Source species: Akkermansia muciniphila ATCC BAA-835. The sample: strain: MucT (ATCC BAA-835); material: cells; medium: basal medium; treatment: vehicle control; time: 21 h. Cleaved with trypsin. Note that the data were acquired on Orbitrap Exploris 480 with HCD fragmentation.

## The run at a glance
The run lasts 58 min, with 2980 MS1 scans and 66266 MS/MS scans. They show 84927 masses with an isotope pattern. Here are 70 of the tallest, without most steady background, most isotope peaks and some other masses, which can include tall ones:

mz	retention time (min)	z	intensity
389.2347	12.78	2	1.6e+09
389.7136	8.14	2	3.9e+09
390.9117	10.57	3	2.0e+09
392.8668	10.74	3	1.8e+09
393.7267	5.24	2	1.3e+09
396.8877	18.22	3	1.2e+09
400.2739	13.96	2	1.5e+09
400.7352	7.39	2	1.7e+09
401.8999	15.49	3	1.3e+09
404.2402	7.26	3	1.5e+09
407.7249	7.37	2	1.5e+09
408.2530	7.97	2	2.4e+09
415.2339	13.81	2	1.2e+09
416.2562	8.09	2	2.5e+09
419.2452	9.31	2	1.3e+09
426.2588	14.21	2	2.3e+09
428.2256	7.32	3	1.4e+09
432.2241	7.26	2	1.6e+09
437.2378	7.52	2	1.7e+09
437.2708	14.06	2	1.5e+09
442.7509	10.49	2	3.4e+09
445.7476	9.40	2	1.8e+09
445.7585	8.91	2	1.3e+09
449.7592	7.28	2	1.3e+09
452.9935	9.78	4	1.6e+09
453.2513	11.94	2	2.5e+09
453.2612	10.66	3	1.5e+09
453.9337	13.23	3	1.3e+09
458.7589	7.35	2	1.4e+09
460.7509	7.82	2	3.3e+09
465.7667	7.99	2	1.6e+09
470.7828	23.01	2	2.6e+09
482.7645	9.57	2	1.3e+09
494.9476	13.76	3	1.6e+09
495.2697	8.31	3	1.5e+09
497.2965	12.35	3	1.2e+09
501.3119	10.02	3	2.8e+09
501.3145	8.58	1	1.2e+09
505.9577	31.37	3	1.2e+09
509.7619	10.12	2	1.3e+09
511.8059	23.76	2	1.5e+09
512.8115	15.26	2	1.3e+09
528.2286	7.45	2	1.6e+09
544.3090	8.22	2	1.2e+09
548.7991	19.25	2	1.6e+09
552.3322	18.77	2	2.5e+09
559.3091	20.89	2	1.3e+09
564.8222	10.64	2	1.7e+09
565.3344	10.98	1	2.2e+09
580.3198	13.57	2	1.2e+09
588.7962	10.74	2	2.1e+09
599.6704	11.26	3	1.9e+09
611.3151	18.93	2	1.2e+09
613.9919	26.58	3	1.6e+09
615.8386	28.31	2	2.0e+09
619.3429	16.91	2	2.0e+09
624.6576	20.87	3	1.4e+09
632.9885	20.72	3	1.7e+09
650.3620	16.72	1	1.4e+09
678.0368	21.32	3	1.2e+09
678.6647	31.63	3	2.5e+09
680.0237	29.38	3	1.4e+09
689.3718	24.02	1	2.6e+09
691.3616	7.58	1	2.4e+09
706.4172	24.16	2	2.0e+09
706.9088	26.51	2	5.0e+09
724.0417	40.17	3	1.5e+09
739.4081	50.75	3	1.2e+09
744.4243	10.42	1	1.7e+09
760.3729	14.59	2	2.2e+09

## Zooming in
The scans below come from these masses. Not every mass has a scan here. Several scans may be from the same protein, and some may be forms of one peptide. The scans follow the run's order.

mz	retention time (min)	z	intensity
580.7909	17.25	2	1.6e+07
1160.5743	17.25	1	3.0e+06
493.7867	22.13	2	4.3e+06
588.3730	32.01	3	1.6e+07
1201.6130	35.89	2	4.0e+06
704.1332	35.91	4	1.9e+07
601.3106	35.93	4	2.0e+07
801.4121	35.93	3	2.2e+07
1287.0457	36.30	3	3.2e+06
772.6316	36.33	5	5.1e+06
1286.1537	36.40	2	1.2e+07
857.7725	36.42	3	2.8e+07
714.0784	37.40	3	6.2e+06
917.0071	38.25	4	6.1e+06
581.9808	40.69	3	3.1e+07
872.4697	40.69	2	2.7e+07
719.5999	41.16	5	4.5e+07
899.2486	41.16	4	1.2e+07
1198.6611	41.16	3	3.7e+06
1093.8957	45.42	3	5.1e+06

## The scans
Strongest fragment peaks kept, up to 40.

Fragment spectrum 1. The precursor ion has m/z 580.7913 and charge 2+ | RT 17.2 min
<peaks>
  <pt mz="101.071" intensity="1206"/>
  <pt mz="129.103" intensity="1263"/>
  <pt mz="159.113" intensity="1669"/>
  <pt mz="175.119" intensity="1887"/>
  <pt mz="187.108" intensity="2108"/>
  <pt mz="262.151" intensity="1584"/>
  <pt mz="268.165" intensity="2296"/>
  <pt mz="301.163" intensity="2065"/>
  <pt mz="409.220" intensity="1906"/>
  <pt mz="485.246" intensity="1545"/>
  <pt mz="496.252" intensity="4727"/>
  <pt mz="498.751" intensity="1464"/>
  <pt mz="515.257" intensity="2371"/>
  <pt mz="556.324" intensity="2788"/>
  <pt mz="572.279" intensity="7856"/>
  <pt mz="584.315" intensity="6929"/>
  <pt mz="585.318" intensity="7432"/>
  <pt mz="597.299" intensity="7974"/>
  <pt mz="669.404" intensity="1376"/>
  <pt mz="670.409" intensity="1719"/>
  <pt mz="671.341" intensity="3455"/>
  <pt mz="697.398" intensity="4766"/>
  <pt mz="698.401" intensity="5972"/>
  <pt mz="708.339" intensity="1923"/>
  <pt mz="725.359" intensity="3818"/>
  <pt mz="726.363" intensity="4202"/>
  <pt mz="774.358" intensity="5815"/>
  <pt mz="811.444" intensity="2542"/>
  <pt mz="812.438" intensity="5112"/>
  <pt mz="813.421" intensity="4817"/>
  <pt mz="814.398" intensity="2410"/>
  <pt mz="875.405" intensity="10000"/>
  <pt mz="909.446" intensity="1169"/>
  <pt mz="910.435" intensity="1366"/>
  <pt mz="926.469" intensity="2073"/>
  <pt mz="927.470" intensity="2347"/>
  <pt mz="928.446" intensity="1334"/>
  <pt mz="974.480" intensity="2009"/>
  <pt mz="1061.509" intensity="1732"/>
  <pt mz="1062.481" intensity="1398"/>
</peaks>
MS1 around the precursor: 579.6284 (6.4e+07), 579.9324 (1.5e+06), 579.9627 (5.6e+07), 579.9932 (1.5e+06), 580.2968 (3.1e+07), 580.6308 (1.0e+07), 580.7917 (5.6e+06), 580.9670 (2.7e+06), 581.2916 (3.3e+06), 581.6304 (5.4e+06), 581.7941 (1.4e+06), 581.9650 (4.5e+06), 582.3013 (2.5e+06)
Top candidate: VSVTCVGPENR, 0.99
Source protein: Multifunctional fusion protein (lpxC, B2UNL5)
Fragment matches: [(159.113, "a2"), (175.119, "y1"), (187.108, "b2"), (268.165, "b3-H2O"), (515.257, "y4"), (572.279, "y5"), (671.341, "y6"), (725.359, "b8-H2O"), (774.358, "y7"), (875.405, "y8"), (974.480, "y9"), (1061.509, "y10")]
Apparently also in the isolation window: SGRPSVLNNSQTSFSR [z=3] - y2 262.151, b3 301.163, y3 409.220, b5 485.246, y4 496.252, b6 584.315, y5 597.299, b7 697.398, b8 811.444

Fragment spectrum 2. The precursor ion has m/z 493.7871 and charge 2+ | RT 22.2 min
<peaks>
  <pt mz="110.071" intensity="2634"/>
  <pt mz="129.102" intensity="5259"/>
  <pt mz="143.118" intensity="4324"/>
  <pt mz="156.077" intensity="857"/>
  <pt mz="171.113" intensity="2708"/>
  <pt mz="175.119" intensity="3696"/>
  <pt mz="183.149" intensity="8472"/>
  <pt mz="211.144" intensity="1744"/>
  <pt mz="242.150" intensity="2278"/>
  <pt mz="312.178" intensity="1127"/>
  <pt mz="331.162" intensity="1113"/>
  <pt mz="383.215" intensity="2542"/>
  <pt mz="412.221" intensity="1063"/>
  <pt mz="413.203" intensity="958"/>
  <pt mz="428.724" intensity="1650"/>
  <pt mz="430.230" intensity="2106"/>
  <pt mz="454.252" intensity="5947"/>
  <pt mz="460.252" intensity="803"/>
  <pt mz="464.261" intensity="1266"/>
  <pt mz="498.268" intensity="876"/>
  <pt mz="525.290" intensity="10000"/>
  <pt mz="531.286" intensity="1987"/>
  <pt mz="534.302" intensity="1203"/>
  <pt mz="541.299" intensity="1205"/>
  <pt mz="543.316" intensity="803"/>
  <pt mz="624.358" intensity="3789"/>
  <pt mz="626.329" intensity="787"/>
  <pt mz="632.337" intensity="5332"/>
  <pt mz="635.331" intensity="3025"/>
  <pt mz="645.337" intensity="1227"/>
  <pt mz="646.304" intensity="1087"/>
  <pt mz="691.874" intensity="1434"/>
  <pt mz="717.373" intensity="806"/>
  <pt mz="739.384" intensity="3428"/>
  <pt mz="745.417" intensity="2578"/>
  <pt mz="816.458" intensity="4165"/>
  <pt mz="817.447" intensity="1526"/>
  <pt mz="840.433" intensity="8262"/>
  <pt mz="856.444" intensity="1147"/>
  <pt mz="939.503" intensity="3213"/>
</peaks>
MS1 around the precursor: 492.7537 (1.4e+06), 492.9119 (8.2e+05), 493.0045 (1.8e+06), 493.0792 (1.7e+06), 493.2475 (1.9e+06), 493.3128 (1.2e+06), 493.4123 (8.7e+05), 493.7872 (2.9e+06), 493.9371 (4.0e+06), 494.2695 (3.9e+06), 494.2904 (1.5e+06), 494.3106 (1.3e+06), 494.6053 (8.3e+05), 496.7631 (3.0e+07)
Top candidate: GIALTAEGVR, 0.99
Source protein: Transcriptional regulator, LysR family (Amuc_0701, B2UQ03)
Fragment matches: [(143.118, "a2"), (171.113, "b2"), (175.119, "y1"), (242.150, "b3"), (460.252, "y4"), (531.286, "y5"), (632.337, "y6"), (745.417, "y7"), (816.458, "y8")]

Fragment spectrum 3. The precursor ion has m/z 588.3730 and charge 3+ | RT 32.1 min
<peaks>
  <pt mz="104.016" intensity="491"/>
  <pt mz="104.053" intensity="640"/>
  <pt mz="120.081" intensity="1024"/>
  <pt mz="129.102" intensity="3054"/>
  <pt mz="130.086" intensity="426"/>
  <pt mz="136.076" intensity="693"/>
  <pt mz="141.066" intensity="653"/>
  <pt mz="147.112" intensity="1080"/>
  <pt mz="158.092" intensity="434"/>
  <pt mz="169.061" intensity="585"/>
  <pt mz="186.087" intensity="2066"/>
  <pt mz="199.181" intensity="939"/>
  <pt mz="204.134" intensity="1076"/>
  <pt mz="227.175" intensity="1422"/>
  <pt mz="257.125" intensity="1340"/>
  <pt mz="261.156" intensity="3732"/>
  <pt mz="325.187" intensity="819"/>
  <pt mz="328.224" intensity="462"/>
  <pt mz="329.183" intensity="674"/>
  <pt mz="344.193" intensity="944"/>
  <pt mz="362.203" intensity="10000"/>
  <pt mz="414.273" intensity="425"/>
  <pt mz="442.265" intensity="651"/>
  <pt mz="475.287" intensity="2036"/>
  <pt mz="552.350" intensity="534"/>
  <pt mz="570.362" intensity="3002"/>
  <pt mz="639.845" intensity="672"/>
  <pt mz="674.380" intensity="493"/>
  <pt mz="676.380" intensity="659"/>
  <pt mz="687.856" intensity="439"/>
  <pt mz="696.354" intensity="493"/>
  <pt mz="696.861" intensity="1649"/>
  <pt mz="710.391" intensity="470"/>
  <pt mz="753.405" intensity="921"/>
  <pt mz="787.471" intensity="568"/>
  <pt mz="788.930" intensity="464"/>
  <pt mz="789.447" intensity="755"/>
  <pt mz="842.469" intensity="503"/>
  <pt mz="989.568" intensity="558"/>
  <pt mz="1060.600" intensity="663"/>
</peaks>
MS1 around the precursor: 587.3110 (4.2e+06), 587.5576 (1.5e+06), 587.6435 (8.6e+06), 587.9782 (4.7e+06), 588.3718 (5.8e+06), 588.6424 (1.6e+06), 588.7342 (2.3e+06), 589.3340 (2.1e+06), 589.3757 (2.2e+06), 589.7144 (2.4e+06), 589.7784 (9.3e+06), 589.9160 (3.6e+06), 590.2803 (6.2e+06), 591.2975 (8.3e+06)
Top candidate: unknown

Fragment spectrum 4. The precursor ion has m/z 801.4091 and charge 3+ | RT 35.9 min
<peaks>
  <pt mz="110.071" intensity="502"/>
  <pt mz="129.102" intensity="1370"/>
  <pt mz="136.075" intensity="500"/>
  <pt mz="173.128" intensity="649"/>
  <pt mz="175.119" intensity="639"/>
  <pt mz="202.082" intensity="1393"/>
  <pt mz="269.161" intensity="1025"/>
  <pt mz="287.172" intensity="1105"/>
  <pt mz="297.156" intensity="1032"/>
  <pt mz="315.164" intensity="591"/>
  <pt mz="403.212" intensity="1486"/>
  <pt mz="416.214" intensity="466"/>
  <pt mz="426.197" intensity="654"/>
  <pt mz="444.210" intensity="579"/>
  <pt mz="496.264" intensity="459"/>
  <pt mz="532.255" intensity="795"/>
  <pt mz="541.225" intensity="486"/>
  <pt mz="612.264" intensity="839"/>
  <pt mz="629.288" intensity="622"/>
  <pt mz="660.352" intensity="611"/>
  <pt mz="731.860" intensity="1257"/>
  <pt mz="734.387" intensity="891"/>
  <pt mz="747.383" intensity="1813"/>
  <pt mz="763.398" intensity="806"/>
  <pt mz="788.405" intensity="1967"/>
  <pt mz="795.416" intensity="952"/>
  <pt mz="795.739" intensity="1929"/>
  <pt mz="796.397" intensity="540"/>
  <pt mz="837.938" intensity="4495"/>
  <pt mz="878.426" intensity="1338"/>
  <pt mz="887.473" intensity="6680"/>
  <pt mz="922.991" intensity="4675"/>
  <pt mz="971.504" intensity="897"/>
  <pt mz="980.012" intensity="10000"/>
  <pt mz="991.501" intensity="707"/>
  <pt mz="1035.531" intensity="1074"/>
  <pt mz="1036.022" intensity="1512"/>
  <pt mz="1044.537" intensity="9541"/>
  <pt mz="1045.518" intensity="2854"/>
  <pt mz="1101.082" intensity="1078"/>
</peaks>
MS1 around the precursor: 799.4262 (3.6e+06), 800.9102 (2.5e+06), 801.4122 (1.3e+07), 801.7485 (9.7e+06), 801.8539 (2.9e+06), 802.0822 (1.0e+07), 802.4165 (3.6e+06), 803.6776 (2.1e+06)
Top candidate: GGSLENAVVIRGEELMSKEPMR, 0.99
Source protein: Multifunctional fusion protein (lpxC, B2UNL5)
Fragment matches: [(175.119, "y1"), (202.082, "b3"), (287.172, "a4"), (297.156, "b4-H2O"), (315.164, "b4"), (403.212, "y3"), (416.214, "a5"), (426.197, "b5-H2O"), (444.210, "b5"), (532.255, "y4"), (541.225, "b6-NH3"), (612.264, "b7-NH3"), (629.288, "b7"), (660.352, "y5"), (731.860, "y12²⁺"), (734.387, "y19³⁺"), (747.383, "y6"), (763.398, "y20³⁺"), (788.405, "y13²⁺"), (795.416, "p-H2O³⁺"), (795.739, "p-NH3³⁺"), (837.938, "y14²⁺"), (878.426, "y7"), (887.473, "y15²⁺"), (922.991, "y16²⁺"), (971.504, "y17-NH3²⁺"), (980.012, "y17²⁺"), (991.501, "y8"), (1035.531, "y18-H2O²⁺"), (1036.022, "y18-NH3²⁺"), (1044.537, "y18²⁺"), (1101.082, "y19²⁺")]

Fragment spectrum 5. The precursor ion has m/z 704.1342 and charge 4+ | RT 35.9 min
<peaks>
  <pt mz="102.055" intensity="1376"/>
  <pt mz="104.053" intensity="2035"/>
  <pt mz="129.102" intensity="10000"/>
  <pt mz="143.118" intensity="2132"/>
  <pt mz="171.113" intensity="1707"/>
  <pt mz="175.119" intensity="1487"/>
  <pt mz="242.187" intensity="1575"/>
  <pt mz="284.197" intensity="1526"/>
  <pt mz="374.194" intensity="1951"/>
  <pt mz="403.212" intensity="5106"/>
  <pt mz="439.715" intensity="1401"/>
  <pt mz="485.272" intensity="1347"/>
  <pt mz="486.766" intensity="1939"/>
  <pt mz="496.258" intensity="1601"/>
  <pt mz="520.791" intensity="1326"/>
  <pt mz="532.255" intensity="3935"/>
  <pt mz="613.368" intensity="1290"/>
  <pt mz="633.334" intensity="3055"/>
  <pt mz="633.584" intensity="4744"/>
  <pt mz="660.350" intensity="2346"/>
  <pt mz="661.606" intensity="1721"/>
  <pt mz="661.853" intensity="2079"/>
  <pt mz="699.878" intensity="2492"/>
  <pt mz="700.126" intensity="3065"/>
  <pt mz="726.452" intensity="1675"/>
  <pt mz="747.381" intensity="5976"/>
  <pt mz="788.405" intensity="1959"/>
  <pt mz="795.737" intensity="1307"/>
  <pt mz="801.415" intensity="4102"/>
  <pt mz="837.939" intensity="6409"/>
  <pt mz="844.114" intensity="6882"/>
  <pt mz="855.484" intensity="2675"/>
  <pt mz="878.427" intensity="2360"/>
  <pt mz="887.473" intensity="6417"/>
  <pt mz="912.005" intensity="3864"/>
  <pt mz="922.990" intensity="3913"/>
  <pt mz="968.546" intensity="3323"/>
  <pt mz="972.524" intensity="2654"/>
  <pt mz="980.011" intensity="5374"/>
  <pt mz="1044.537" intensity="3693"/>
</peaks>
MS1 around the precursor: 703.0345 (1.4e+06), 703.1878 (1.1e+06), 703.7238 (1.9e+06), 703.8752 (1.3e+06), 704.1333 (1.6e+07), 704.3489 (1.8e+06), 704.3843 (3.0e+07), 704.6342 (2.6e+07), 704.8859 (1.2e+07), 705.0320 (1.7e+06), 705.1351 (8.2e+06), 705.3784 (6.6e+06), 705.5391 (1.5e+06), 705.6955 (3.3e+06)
Relative to scan 4, the neutral mass is about 411.30 Da heavier. Recurring here: scan 4's y6, y7, y13²⁺, y14²⁺, y15²⁺, y16²⁺, y17²⁺ and y18²⁺. Moved by the same mass: scan 4's b4 to 726.452 (b8 here).
Top candidate: GLIKGGSLENAVVIRGEELMSKEPMR, 0.99
Source protein: Multifunctional fusion protein (lpxC, B2UNL5)
Fragment matches: [(102.055, "immonium E"), (104.053, "immonium M"), (143.118, "a2"), (171.113, "b2"), (175.119, "y1"), (242.187, "int(IK)"), (284.197, "b3"), (374.194, "y6²⁺"), (403.212, "y3"), (439.715, "y7²⁺"), (485.272, "b10²⁺"), (496.258, "y8²⁺"), (520.791, "b11²⁺"), (532.255, "y4"), (613.368, "b7"), (633.334, "y23⁴⁺"), (633.584, "y23⁴⁺ M+1"), (660.350, "y5"), (661.606, "y24⁴⁺"), (661.853, "y24⁴⁺ M+1"), (699.878, "p-NH3⁴⁺"), (700.126, "p-NH3⁴⁺ M+1"), (726.452, "b8"), (747.381, "y6"), (788.405, "y13²⁺"), (801.415, "y22³⁺"), (837.939, "y14²⁺"), (844.114, "y23³⁺"), (878.427, "y7"), (887.473, "y15²⁺"), (912.005, "b18²⁺"), (922.990, "y16²⁺"), (968.546, "b19²⁺"), (980.011, "y17²⁺"), (1044.537, "y18²⁺")]

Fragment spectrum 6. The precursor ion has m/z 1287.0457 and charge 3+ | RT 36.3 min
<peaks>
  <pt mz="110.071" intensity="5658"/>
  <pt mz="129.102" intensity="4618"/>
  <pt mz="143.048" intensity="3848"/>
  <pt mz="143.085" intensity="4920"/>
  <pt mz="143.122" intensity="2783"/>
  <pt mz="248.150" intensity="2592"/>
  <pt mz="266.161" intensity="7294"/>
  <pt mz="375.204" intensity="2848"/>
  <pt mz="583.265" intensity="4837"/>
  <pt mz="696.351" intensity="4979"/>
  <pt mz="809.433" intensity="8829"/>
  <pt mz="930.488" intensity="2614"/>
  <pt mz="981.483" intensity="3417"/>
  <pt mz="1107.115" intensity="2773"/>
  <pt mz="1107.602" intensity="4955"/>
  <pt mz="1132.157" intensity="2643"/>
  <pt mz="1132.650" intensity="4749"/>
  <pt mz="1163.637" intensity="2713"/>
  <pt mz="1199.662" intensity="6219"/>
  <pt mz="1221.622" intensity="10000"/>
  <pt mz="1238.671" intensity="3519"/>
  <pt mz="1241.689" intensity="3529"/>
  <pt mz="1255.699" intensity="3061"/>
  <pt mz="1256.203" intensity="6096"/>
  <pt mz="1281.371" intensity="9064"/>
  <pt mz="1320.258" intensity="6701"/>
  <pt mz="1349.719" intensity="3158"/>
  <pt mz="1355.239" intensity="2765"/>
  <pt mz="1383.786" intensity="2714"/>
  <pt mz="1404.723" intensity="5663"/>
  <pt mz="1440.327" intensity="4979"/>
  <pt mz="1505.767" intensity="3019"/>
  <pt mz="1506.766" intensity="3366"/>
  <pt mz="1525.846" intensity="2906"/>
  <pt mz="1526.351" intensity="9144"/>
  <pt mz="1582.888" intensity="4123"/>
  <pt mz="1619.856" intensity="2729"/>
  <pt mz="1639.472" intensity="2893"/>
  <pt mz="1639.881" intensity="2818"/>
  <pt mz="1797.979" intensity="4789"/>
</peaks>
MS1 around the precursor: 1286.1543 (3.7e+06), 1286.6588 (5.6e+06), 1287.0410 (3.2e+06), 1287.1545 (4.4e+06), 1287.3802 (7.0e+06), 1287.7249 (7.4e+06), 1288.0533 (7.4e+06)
Top candidate: HKAMDLIGDLTLCGKPILGHVIAIKPGHGPNTELTAK, 0.90
Source protein: Multifunctional fusion protein (lpxC, B2UNL5)
Fragment matches: [(110.071, "immonium H"), (129.102, "y1-H2O"), (248.150, "b2-H2O"), (266.161, "b2"), (583.265, "b5"), (696.351, "b6"), (809.433, "b7"), (930.488, "y9"), (981.483, "b9"), (1132.157, "y22²⁺"), (1132.650, "y22²⁺ M+1"), (1163.637, "b22²⁺"), (1221.622, "y12"), (1255.699, "b24²⁺"), (1256.203, "b24²⁺ M+1"), (1281.371, "p-NH3³⁺"), (1349.719, "y13"), (1525.846, "y30²⁺"), (1526.351, "y30²⁺ M+1")]

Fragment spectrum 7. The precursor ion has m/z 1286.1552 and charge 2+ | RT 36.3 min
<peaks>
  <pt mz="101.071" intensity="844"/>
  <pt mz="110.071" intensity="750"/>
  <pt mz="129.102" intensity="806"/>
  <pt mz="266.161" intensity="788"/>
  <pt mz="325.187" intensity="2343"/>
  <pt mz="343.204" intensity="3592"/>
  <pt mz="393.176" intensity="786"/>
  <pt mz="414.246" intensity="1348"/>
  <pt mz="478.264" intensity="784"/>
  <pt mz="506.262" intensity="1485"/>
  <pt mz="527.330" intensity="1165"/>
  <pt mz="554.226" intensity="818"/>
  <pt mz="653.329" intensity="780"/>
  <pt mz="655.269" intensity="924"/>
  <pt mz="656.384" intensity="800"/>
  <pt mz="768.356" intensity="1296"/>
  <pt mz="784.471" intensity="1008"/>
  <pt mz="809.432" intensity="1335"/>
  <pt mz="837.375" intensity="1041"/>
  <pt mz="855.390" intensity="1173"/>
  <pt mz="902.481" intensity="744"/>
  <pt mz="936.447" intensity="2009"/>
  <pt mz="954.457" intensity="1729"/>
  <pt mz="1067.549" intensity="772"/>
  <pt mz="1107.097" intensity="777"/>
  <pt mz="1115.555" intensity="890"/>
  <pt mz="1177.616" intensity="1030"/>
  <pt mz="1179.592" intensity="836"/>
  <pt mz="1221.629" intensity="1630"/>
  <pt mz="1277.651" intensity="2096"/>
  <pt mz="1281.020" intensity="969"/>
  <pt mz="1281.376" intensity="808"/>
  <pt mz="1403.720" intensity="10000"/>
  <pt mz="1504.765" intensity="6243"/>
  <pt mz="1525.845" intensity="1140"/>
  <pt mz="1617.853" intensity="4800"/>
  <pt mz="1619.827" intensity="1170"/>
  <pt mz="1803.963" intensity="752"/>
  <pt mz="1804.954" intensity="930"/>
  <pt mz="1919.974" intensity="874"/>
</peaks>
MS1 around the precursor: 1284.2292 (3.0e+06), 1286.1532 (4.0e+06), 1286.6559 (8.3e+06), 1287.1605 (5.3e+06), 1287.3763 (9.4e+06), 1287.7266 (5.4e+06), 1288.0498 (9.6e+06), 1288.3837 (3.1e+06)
Top candidate: ITQYFDSVITPETYEKELAPAR, 0.99
Source protein: Multifunctional fusion protein (lpxC, B2UNL5)
Fragment matches: [(101.071, "immonium Q"), (325.187, "b3-H2O"), (393.176, "int(TQY)"), (414.246, "y4"), (478.264, "a4"), (506.262, "b4"), (527.330, "y5"), (554.226, "int(QYFD)"), (653.329, "b5"), (768.356, "b6"), (784.471, "y7"), (809.432, "y14²⁺"), (837.375, "b7-H2O"), (855.390, "b7"), (902.481, "y16²⁺"), (936.447, "b8-H2O"), (954.457, "b8"), (1067.549, "b9"), (1177.616, "y10"), (1277.651, "p-NH3²⁺"), (1403.720, "y12"), (1504.765, "y13"), (1617.853, "y14"), (1803.963, "y16"), (1804.954, "y16 M+1")]

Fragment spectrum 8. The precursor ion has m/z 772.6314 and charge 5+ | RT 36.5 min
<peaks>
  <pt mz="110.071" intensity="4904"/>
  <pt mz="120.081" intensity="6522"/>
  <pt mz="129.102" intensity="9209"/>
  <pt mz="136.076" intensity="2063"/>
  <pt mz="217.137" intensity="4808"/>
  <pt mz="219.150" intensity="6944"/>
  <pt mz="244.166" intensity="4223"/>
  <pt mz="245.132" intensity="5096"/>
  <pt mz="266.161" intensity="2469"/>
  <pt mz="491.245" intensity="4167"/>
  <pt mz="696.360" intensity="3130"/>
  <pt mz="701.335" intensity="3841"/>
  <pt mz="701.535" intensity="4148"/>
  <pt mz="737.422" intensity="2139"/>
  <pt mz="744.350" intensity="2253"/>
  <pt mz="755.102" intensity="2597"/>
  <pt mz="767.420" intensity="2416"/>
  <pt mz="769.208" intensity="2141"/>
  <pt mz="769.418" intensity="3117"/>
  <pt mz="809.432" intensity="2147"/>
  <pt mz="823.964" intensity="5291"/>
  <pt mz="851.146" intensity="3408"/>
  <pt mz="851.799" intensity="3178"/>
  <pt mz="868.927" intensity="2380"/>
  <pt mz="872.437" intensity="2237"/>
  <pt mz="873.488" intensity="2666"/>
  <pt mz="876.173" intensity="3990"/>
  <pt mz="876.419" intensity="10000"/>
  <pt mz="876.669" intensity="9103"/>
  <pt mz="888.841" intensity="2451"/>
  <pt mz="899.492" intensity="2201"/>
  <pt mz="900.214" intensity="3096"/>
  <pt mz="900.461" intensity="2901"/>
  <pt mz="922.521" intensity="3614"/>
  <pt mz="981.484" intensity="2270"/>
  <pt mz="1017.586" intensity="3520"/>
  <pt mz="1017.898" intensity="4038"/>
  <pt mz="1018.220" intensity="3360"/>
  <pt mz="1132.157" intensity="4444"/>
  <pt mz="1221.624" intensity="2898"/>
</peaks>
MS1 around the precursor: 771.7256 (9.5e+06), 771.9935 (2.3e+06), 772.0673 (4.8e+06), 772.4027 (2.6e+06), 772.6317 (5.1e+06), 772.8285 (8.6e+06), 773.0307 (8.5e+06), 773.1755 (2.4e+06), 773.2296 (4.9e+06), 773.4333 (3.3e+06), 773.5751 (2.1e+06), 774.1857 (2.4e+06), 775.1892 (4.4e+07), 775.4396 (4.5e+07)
Same neutral mass as scan 6, at another charge and at about the same time. Recurring here: scan 6's b2, b7, b9, y12 and y22²⁺.
Top candidate: HKAMDLIGDLTLCGKPILGHVIAIKPGHGPNTELTAK, 0.90
Source protein: Multifunctional fusion protein (lpxC, B2UNL5)
Fragment matches: [(110.071, "immonium H"), (129.102, "y1-H2O"), (266.161, "b2"), (491.245, "b9²⁺"), (755.102, "y22³⁺"), (767.420, "y15²⁺"), (809.432, "b7"), (823.964, "y16²⁺"), (851.146, "y25³⁺"), (888.841, "y26³⁺"), (922.521, "y27³⁺"), (981.484, "b9"), (1132.157, "y22²⁺"), (1221.624, "y12")]

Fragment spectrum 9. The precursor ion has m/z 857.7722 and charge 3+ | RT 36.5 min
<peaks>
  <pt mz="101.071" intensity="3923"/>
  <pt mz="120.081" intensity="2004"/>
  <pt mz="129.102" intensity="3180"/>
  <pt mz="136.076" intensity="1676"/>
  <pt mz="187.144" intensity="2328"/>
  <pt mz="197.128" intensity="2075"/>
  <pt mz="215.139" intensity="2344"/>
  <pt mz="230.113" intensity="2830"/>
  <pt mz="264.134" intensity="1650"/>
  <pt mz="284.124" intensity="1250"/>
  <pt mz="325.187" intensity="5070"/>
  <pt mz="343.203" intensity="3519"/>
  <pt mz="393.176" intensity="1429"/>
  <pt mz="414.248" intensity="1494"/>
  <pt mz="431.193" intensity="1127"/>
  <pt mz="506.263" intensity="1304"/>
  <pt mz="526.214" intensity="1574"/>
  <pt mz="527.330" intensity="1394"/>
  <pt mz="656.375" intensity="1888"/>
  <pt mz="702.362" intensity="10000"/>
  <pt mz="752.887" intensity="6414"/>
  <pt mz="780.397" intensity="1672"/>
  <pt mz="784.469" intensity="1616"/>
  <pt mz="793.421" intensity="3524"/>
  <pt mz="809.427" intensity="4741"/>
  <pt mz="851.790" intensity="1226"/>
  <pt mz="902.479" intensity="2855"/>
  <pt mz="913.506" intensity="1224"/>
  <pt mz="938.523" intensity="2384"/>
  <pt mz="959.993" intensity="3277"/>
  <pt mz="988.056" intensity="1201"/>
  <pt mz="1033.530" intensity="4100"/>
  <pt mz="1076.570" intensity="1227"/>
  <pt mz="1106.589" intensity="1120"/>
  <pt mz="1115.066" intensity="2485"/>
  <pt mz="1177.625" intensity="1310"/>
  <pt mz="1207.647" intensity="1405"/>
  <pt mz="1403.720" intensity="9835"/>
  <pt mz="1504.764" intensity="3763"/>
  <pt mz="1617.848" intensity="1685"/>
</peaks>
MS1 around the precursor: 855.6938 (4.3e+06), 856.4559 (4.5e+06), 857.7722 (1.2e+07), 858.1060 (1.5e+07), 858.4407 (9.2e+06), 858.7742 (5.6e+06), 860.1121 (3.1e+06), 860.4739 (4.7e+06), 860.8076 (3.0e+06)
The same neutral mass as scan 7, at another charge and at about the same time. The peaks in common include that scan's y5, y7, y10, y12, y13, y14, y14²⁺ and y16²⁺.
Top candidate: ITQYFDSVITPETYEKELAPAR, 0.99
Source protein: Multifunctional fusion protein (lpxC, B2UNL5)
Fragment matches: [(101.071, "immonium Q"), (120.081, "immonium F"), (136.076, "immonium Y"), (187.144, "a2"), (197.128, "b2-H2O"), (215.139, "b2"), (230.113, "int(TQ)"), (325.187, "b3-H2O"), (393.176, "int(TQY)"), (414.248, "y4"), (506.263, "b4"), (527.330, "y5"), (656.375, "y6"), (702.362, "y12²⁺"), (752.887, "y13²⁺"), (784.469, "y7"), (809.427, "y14²⁺"), (902.479, "y16²⁺"), (913.506, "y8"), (959.993, "y17²⁺"), (1033.530, "y18²⁺"), (1076.570, "y9"), (1177.625, "y10"), (1403.720, "y12"), (1504.764, "y13"), (1617.848, "y14")]

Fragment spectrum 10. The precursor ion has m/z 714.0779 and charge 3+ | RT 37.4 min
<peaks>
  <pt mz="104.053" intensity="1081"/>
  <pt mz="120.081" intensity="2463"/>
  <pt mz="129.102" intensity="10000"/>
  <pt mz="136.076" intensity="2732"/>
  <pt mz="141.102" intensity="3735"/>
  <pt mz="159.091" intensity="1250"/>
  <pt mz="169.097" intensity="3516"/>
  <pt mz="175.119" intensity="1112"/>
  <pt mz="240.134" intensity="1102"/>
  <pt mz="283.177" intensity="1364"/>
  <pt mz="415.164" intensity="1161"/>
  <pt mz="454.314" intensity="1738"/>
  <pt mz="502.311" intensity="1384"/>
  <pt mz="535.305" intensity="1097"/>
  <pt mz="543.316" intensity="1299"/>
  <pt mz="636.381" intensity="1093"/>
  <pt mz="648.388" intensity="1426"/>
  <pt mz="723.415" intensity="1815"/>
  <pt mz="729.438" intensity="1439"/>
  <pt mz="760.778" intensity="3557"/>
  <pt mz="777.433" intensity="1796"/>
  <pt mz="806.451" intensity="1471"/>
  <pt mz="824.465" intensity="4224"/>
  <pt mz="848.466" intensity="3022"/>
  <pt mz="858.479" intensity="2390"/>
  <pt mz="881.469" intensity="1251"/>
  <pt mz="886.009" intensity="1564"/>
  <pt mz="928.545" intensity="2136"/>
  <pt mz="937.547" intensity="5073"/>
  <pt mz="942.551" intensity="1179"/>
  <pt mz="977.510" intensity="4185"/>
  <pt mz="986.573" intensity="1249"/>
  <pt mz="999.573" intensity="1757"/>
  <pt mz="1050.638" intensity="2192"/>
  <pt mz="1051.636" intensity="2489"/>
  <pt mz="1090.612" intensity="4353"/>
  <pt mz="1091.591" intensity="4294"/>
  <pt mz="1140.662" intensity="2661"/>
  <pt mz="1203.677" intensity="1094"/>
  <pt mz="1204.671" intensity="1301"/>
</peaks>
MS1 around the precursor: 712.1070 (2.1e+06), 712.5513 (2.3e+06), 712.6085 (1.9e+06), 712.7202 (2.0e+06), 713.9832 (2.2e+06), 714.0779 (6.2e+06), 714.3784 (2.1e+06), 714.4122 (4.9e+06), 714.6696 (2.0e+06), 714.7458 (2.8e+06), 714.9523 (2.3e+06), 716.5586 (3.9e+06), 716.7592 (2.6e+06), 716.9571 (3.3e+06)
Top candidate: RVVVPGDTLIIEAELTKMR, 0.99
Source protein: Multifunctional fusion protein (lpxC, B2UNL5)
Fragment matches: [(104.053, "immonium M"), (120.081, "b2-NH3²⁺"), (175.119, "y1"), (454.314, "b4"), (535.305, "y4"), (648.388, "y5"), (723.415, "b7"), (777.433, "y6"), (806.451, "b8-H2O"), (824.465, "b8"), (848.466, "y7"), (937.547, "b9"), (977.510, "y8"), (1050.638, "b10"), (1051.636, "b10 M+1"), (1203.677, "y10"), (1204.671, "y10 M+1")]

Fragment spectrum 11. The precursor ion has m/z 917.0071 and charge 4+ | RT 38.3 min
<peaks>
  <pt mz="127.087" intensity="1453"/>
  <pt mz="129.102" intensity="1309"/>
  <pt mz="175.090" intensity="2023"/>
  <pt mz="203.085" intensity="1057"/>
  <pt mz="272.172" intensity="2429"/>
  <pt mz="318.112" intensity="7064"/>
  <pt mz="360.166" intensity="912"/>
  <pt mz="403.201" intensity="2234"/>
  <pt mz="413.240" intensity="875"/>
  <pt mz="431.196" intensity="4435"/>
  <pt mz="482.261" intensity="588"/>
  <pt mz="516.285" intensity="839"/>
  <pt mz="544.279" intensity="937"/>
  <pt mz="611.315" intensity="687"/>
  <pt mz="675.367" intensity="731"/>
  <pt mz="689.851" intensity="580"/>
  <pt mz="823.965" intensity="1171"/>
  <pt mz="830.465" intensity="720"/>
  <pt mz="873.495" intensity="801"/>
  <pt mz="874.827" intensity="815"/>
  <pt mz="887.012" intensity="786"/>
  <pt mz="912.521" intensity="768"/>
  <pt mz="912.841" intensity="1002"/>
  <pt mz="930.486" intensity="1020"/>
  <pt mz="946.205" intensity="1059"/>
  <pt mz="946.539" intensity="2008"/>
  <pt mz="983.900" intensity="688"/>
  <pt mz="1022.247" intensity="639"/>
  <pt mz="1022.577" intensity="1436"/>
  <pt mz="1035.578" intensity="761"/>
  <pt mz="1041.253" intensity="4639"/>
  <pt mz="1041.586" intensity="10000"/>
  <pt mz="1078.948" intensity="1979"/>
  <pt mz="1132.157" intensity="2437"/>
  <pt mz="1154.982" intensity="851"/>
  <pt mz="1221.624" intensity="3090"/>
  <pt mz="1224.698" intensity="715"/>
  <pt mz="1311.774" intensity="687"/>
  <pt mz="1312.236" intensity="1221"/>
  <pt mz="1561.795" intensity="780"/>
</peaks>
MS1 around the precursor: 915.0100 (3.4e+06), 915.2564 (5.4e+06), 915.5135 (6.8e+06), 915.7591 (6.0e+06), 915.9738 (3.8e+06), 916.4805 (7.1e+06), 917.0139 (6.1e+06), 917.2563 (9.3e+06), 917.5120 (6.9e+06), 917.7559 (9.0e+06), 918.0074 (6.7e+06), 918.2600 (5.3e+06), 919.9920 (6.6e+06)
Top candidate: AMDLIGDLTLC[+71.0371]GKPILGHVIAIKPGHGPNTELTAK, 0.35
Source protein: Multifunctional fusion protein (lpxC, B2UNL5), if the peptide is right
Fragment matches: [(129.102, "y1-H2O"), (175.090, "a2"), (203.085, "b2"), (318.112, "b3"), (403.201, "a4"), (431.196, "b4"), (516.285, "a5"), (544.279, "b5"), (611.315, "y12²⁺"), (675.367, "y13²⁺"), (823.965, "y16²⁺"), (873.495, "y17²⁺"), (874.827, "y25³⁺"), (912.521, "b26³⁺"), (930.486, "y9"), (946.205, "y27³⁺"), (946.539, "y27³⁺ M+1"), (983.900, "y28³⁺"), (1022.247, "y29³⁺"), (1022.577, "y29³⁺ M+1"), (1035.578, "b30³⁺"), (1041.253, "y30³⁺"), (1041.586, "y30³⁺ M+1"), (1078.948, "y31³⁺"), (1132.157, "y22²⁺"), (1154.982, "y33³⁺"), (1221.624, "y12"), (1224.698, "y24²⁺")]

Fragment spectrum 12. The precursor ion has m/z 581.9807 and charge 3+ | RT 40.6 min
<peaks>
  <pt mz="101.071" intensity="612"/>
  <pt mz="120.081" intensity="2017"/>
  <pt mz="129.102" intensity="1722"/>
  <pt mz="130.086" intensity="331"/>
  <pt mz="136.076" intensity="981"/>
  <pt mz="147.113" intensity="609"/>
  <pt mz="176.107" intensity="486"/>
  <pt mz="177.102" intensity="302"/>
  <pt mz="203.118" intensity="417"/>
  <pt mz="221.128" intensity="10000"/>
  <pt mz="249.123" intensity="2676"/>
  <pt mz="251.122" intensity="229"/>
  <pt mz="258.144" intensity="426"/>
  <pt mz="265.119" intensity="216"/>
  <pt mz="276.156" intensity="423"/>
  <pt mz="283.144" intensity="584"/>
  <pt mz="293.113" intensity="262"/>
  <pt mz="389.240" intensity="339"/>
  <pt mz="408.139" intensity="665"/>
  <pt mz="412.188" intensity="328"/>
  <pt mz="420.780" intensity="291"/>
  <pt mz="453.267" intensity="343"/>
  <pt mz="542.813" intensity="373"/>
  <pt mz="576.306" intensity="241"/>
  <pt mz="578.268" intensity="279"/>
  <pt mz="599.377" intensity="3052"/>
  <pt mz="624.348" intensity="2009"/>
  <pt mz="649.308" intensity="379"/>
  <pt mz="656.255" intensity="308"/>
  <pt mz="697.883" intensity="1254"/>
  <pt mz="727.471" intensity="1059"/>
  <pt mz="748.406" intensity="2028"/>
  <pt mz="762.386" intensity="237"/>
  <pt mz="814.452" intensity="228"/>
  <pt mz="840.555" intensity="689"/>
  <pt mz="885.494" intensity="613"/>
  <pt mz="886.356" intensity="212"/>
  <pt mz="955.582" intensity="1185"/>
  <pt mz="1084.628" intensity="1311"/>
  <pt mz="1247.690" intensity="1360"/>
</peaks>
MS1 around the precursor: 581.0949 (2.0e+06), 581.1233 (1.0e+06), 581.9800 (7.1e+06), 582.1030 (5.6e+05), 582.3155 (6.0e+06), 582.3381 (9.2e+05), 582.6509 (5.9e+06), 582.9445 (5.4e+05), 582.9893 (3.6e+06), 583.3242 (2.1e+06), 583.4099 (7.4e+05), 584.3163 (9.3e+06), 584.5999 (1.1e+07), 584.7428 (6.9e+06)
Top candidate: TFTFYEDIKPLLEK, 0.99
Source protein: Multifunctional fusion protein (lpxC, B2UNL5)
Fragment matches: [(120.081, "immonium F"), (129.102, "y1-H2O"), (130.086, "y1-NH3"), (136.076, "immonium Y"), (147.113, "y1"), (221.128, "a2"), (249.123, "b2"), (258.144, "y2-H2O"), (265.119, "int(YE-CO)"), (276.156, "y2"), (293.113, "int(YE)"), (389.240, "y3"), (408.139, "int(YED)"), (412.188, "int(TFY)"), (420.780, "y7²⁺"), (542.813, "y9²⁺"), (576.306, "p-NH3³⁺"), (599.377, "y5"), (624.348, "y10²⁺"), (697.883, "y11²⁺"), (727.471, "y6"), (748.406, "y12²⁺"), (840.555, "y7"), (886.356, "b7-H2O"), (955.582, "y8"), (1084.628, "y9"), (1247.690, "y10")]

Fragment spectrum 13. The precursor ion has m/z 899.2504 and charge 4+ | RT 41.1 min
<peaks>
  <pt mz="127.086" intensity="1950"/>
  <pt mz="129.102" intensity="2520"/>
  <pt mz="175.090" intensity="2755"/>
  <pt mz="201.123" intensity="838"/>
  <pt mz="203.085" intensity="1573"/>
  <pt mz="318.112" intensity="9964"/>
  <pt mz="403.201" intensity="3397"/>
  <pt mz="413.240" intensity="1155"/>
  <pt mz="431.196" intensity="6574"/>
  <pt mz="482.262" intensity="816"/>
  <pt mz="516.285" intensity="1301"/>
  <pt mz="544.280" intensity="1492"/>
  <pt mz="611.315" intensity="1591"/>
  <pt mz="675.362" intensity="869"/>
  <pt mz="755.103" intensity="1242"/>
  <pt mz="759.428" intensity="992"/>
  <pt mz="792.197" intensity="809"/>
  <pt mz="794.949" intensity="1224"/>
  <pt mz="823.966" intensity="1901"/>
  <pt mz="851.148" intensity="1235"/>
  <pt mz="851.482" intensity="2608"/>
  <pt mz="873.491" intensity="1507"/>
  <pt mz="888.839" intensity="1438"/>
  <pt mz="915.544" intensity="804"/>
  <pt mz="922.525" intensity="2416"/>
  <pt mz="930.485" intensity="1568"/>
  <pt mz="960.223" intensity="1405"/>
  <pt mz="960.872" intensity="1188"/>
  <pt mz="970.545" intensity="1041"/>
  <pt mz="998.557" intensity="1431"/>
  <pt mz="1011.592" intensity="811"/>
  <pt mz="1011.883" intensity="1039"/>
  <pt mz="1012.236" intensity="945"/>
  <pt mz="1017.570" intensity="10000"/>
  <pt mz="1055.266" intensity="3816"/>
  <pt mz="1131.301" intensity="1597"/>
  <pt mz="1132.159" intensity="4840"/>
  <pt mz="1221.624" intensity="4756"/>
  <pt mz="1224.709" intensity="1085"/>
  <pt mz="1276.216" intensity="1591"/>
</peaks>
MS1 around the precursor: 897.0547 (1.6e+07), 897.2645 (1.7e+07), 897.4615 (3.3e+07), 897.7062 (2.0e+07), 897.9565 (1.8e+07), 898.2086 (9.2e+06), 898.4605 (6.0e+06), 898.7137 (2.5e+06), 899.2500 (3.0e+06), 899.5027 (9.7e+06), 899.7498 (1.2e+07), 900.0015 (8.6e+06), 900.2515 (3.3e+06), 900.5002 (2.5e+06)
Against scan 6, this peptide measures about 265.14 Da lighter. The peaks in common include that scan's y9, y12 and y22²⁺. Moved by the same mass: that scan's b7 to 544.280 (b5 here).
Top candidate: AMDLIGDLTLCGKPILGHVIAIKPGHGPNTELTAK, 0.99
Source protein: Multifunctional fusion protein (lpxC, B2UNL5)
Fragment matches: [(129.102, "y1-H2O"), (175.090, "a2"), (201.123, "y2-NH3"), (203.085, "b2"), (318.112, "b3"), (403.201, "a4"), (431.196, "b4"), (516.285, "a5"), (544.280, "b5"), (611.315, "y12²⁺"), (675.362, "y13²⁺"), (755.103, "y22³⁺"), (823.966, "y16²⁺"), (851.148, "y25³⁺"), (851.482, "y25³⁺ M+1"), (873.491, "y17²⁺"), (888.839, "b26³⁺"), (922.525, "y27³⁺"), (930.485, "y9"), (960.223, "y28³⁺"), (970.545, "y19²⁺"), (998.557, "y29³⁺"), (1011.883, "b30³⁺"), (1017.570, "y30³⁺"), (1055.266, "y31³⁺"), (1131.301, "y33³⁺"), (1132.159, "y22²⁺"), (1221.624, "y12"), (1224.709, "y24²⁺"), (1276.216, "y25²⁺")]

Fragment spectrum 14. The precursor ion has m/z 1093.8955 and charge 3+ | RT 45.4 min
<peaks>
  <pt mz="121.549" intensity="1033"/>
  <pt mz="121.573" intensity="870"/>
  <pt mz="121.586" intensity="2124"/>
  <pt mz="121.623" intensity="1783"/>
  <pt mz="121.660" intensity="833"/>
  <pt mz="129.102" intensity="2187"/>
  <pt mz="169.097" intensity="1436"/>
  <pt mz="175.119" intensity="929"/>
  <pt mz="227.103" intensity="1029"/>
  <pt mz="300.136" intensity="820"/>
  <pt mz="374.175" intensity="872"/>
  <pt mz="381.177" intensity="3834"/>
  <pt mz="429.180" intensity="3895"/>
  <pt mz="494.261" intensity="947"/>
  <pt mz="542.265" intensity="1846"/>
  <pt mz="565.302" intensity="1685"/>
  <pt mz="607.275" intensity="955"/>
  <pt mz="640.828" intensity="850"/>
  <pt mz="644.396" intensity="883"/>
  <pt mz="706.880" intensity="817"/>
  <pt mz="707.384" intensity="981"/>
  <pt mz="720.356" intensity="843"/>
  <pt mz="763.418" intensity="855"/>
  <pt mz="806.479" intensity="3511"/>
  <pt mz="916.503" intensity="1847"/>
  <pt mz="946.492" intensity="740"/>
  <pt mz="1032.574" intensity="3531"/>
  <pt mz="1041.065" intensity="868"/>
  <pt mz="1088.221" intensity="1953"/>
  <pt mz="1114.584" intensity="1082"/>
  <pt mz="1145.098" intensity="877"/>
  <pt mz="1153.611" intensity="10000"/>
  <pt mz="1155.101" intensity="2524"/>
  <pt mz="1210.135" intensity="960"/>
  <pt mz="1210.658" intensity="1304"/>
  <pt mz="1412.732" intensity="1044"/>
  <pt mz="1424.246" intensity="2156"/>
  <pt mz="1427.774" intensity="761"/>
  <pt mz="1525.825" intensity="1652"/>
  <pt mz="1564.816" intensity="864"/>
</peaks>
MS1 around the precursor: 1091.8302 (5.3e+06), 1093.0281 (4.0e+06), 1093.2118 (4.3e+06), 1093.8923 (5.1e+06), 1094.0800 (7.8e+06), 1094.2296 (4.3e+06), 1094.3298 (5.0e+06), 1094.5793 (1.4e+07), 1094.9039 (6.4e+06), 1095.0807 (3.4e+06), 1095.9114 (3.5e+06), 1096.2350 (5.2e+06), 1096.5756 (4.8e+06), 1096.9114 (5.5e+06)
Top candidate: GGSLENAVVIRGEELMSKEPMRFINEFAR, 0.60
Source protein: Multifunctional fusion protein (lpxC, B2UNL5), if the peptide is right
Fragment matches: [(175.119, "y1"), (374.175, "int(ELM)"), (640.828, "y10²⁺"), (1088.221, "p-NH3³⁺"), (1153.611, "b12")]
Apparently also in the isolation window: KLPPEAAVPEPPADIPAMEIPEFTPAVHAGLWENLPKPFR [z=4] - b8 806.479, b10 1032.574, y12 1427.774, b15 1525.825

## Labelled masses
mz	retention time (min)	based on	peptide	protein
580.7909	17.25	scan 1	VSVTCVGPENR	lpxC
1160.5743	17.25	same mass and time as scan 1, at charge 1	VSVTCVGPENR	lpxC
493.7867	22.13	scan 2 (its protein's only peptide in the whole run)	GIALTAEGVR	Transcriptional regulator, LysR family (B2UQ03) (rests on one peptide)
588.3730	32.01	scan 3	unlabelled	-
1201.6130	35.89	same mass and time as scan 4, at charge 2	GGSLENAVVIRGEELMSKEPMR	lpxC
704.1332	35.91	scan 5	GLIKGGSLENAVVIRGEELMSKEPMR	lpxC
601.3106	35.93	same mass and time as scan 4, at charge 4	GGSLENAVVIRGEELMSKEPMR	lpxC
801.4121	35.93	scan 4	GGSLENAVVIRGEELMSKEPMR	lpxC
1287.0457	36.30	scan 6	HKAMDLIGDLTLCGKPILGHVIAIKPGHGPNTELTAK	lpxC
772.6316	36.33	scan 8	HKAMDLIGDLTLCGKPILGHVIAIKPGHGPNTELTAK	lpxC
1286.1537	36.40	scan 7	ITQYFDSVITPETYEKELAPAR	lpxC
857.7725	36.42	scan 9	ITQYFDSVITPETYEKELAPAR	lpxC
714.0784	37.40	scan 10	RVVVPGDTLIIEAELTKMR	lpxC
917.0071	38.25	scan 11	AMDLIGDLTLC[+71.0371]GKPILGHVIAIKPGHGPNTELTAK (only a guess)	lpxC, if the peptide is right
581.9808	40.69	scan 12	TFTFYEDIKPLLEK	lpxC
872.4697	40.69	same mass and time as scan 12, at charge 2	TFTFYEDIKPLLEK	lpxC
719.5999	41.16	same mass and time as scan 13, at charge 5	AMDLIGDLTLCGKPILGHVIAIKPGHGPNTELTAK	lpxC
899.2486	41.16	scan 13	AMDLIGDLTLCGKPILGHVIAIKPGHGPNTELTAK	lpxC
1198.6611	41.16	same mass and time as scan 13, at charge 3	AMDLIGDLTLCGKPILGHVIAIKPGHGPNTELTAK	lpxC
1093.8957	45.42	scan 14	GGSLENAVVIRGEELMSKEPMRFINEFAR (uncertain)	lpxC, if the peptide is right

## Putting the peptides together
- Scans 1, 4, 5, 6, 7, 8, 9, 10, 12 and 13: 8 peptides of Multifunctional fusion protein (lpxC, B2UNL5). These scans cover residues 157-229, 237-273 and 391-409 of its 438 residues. Scans 11 and 14 may belong here too.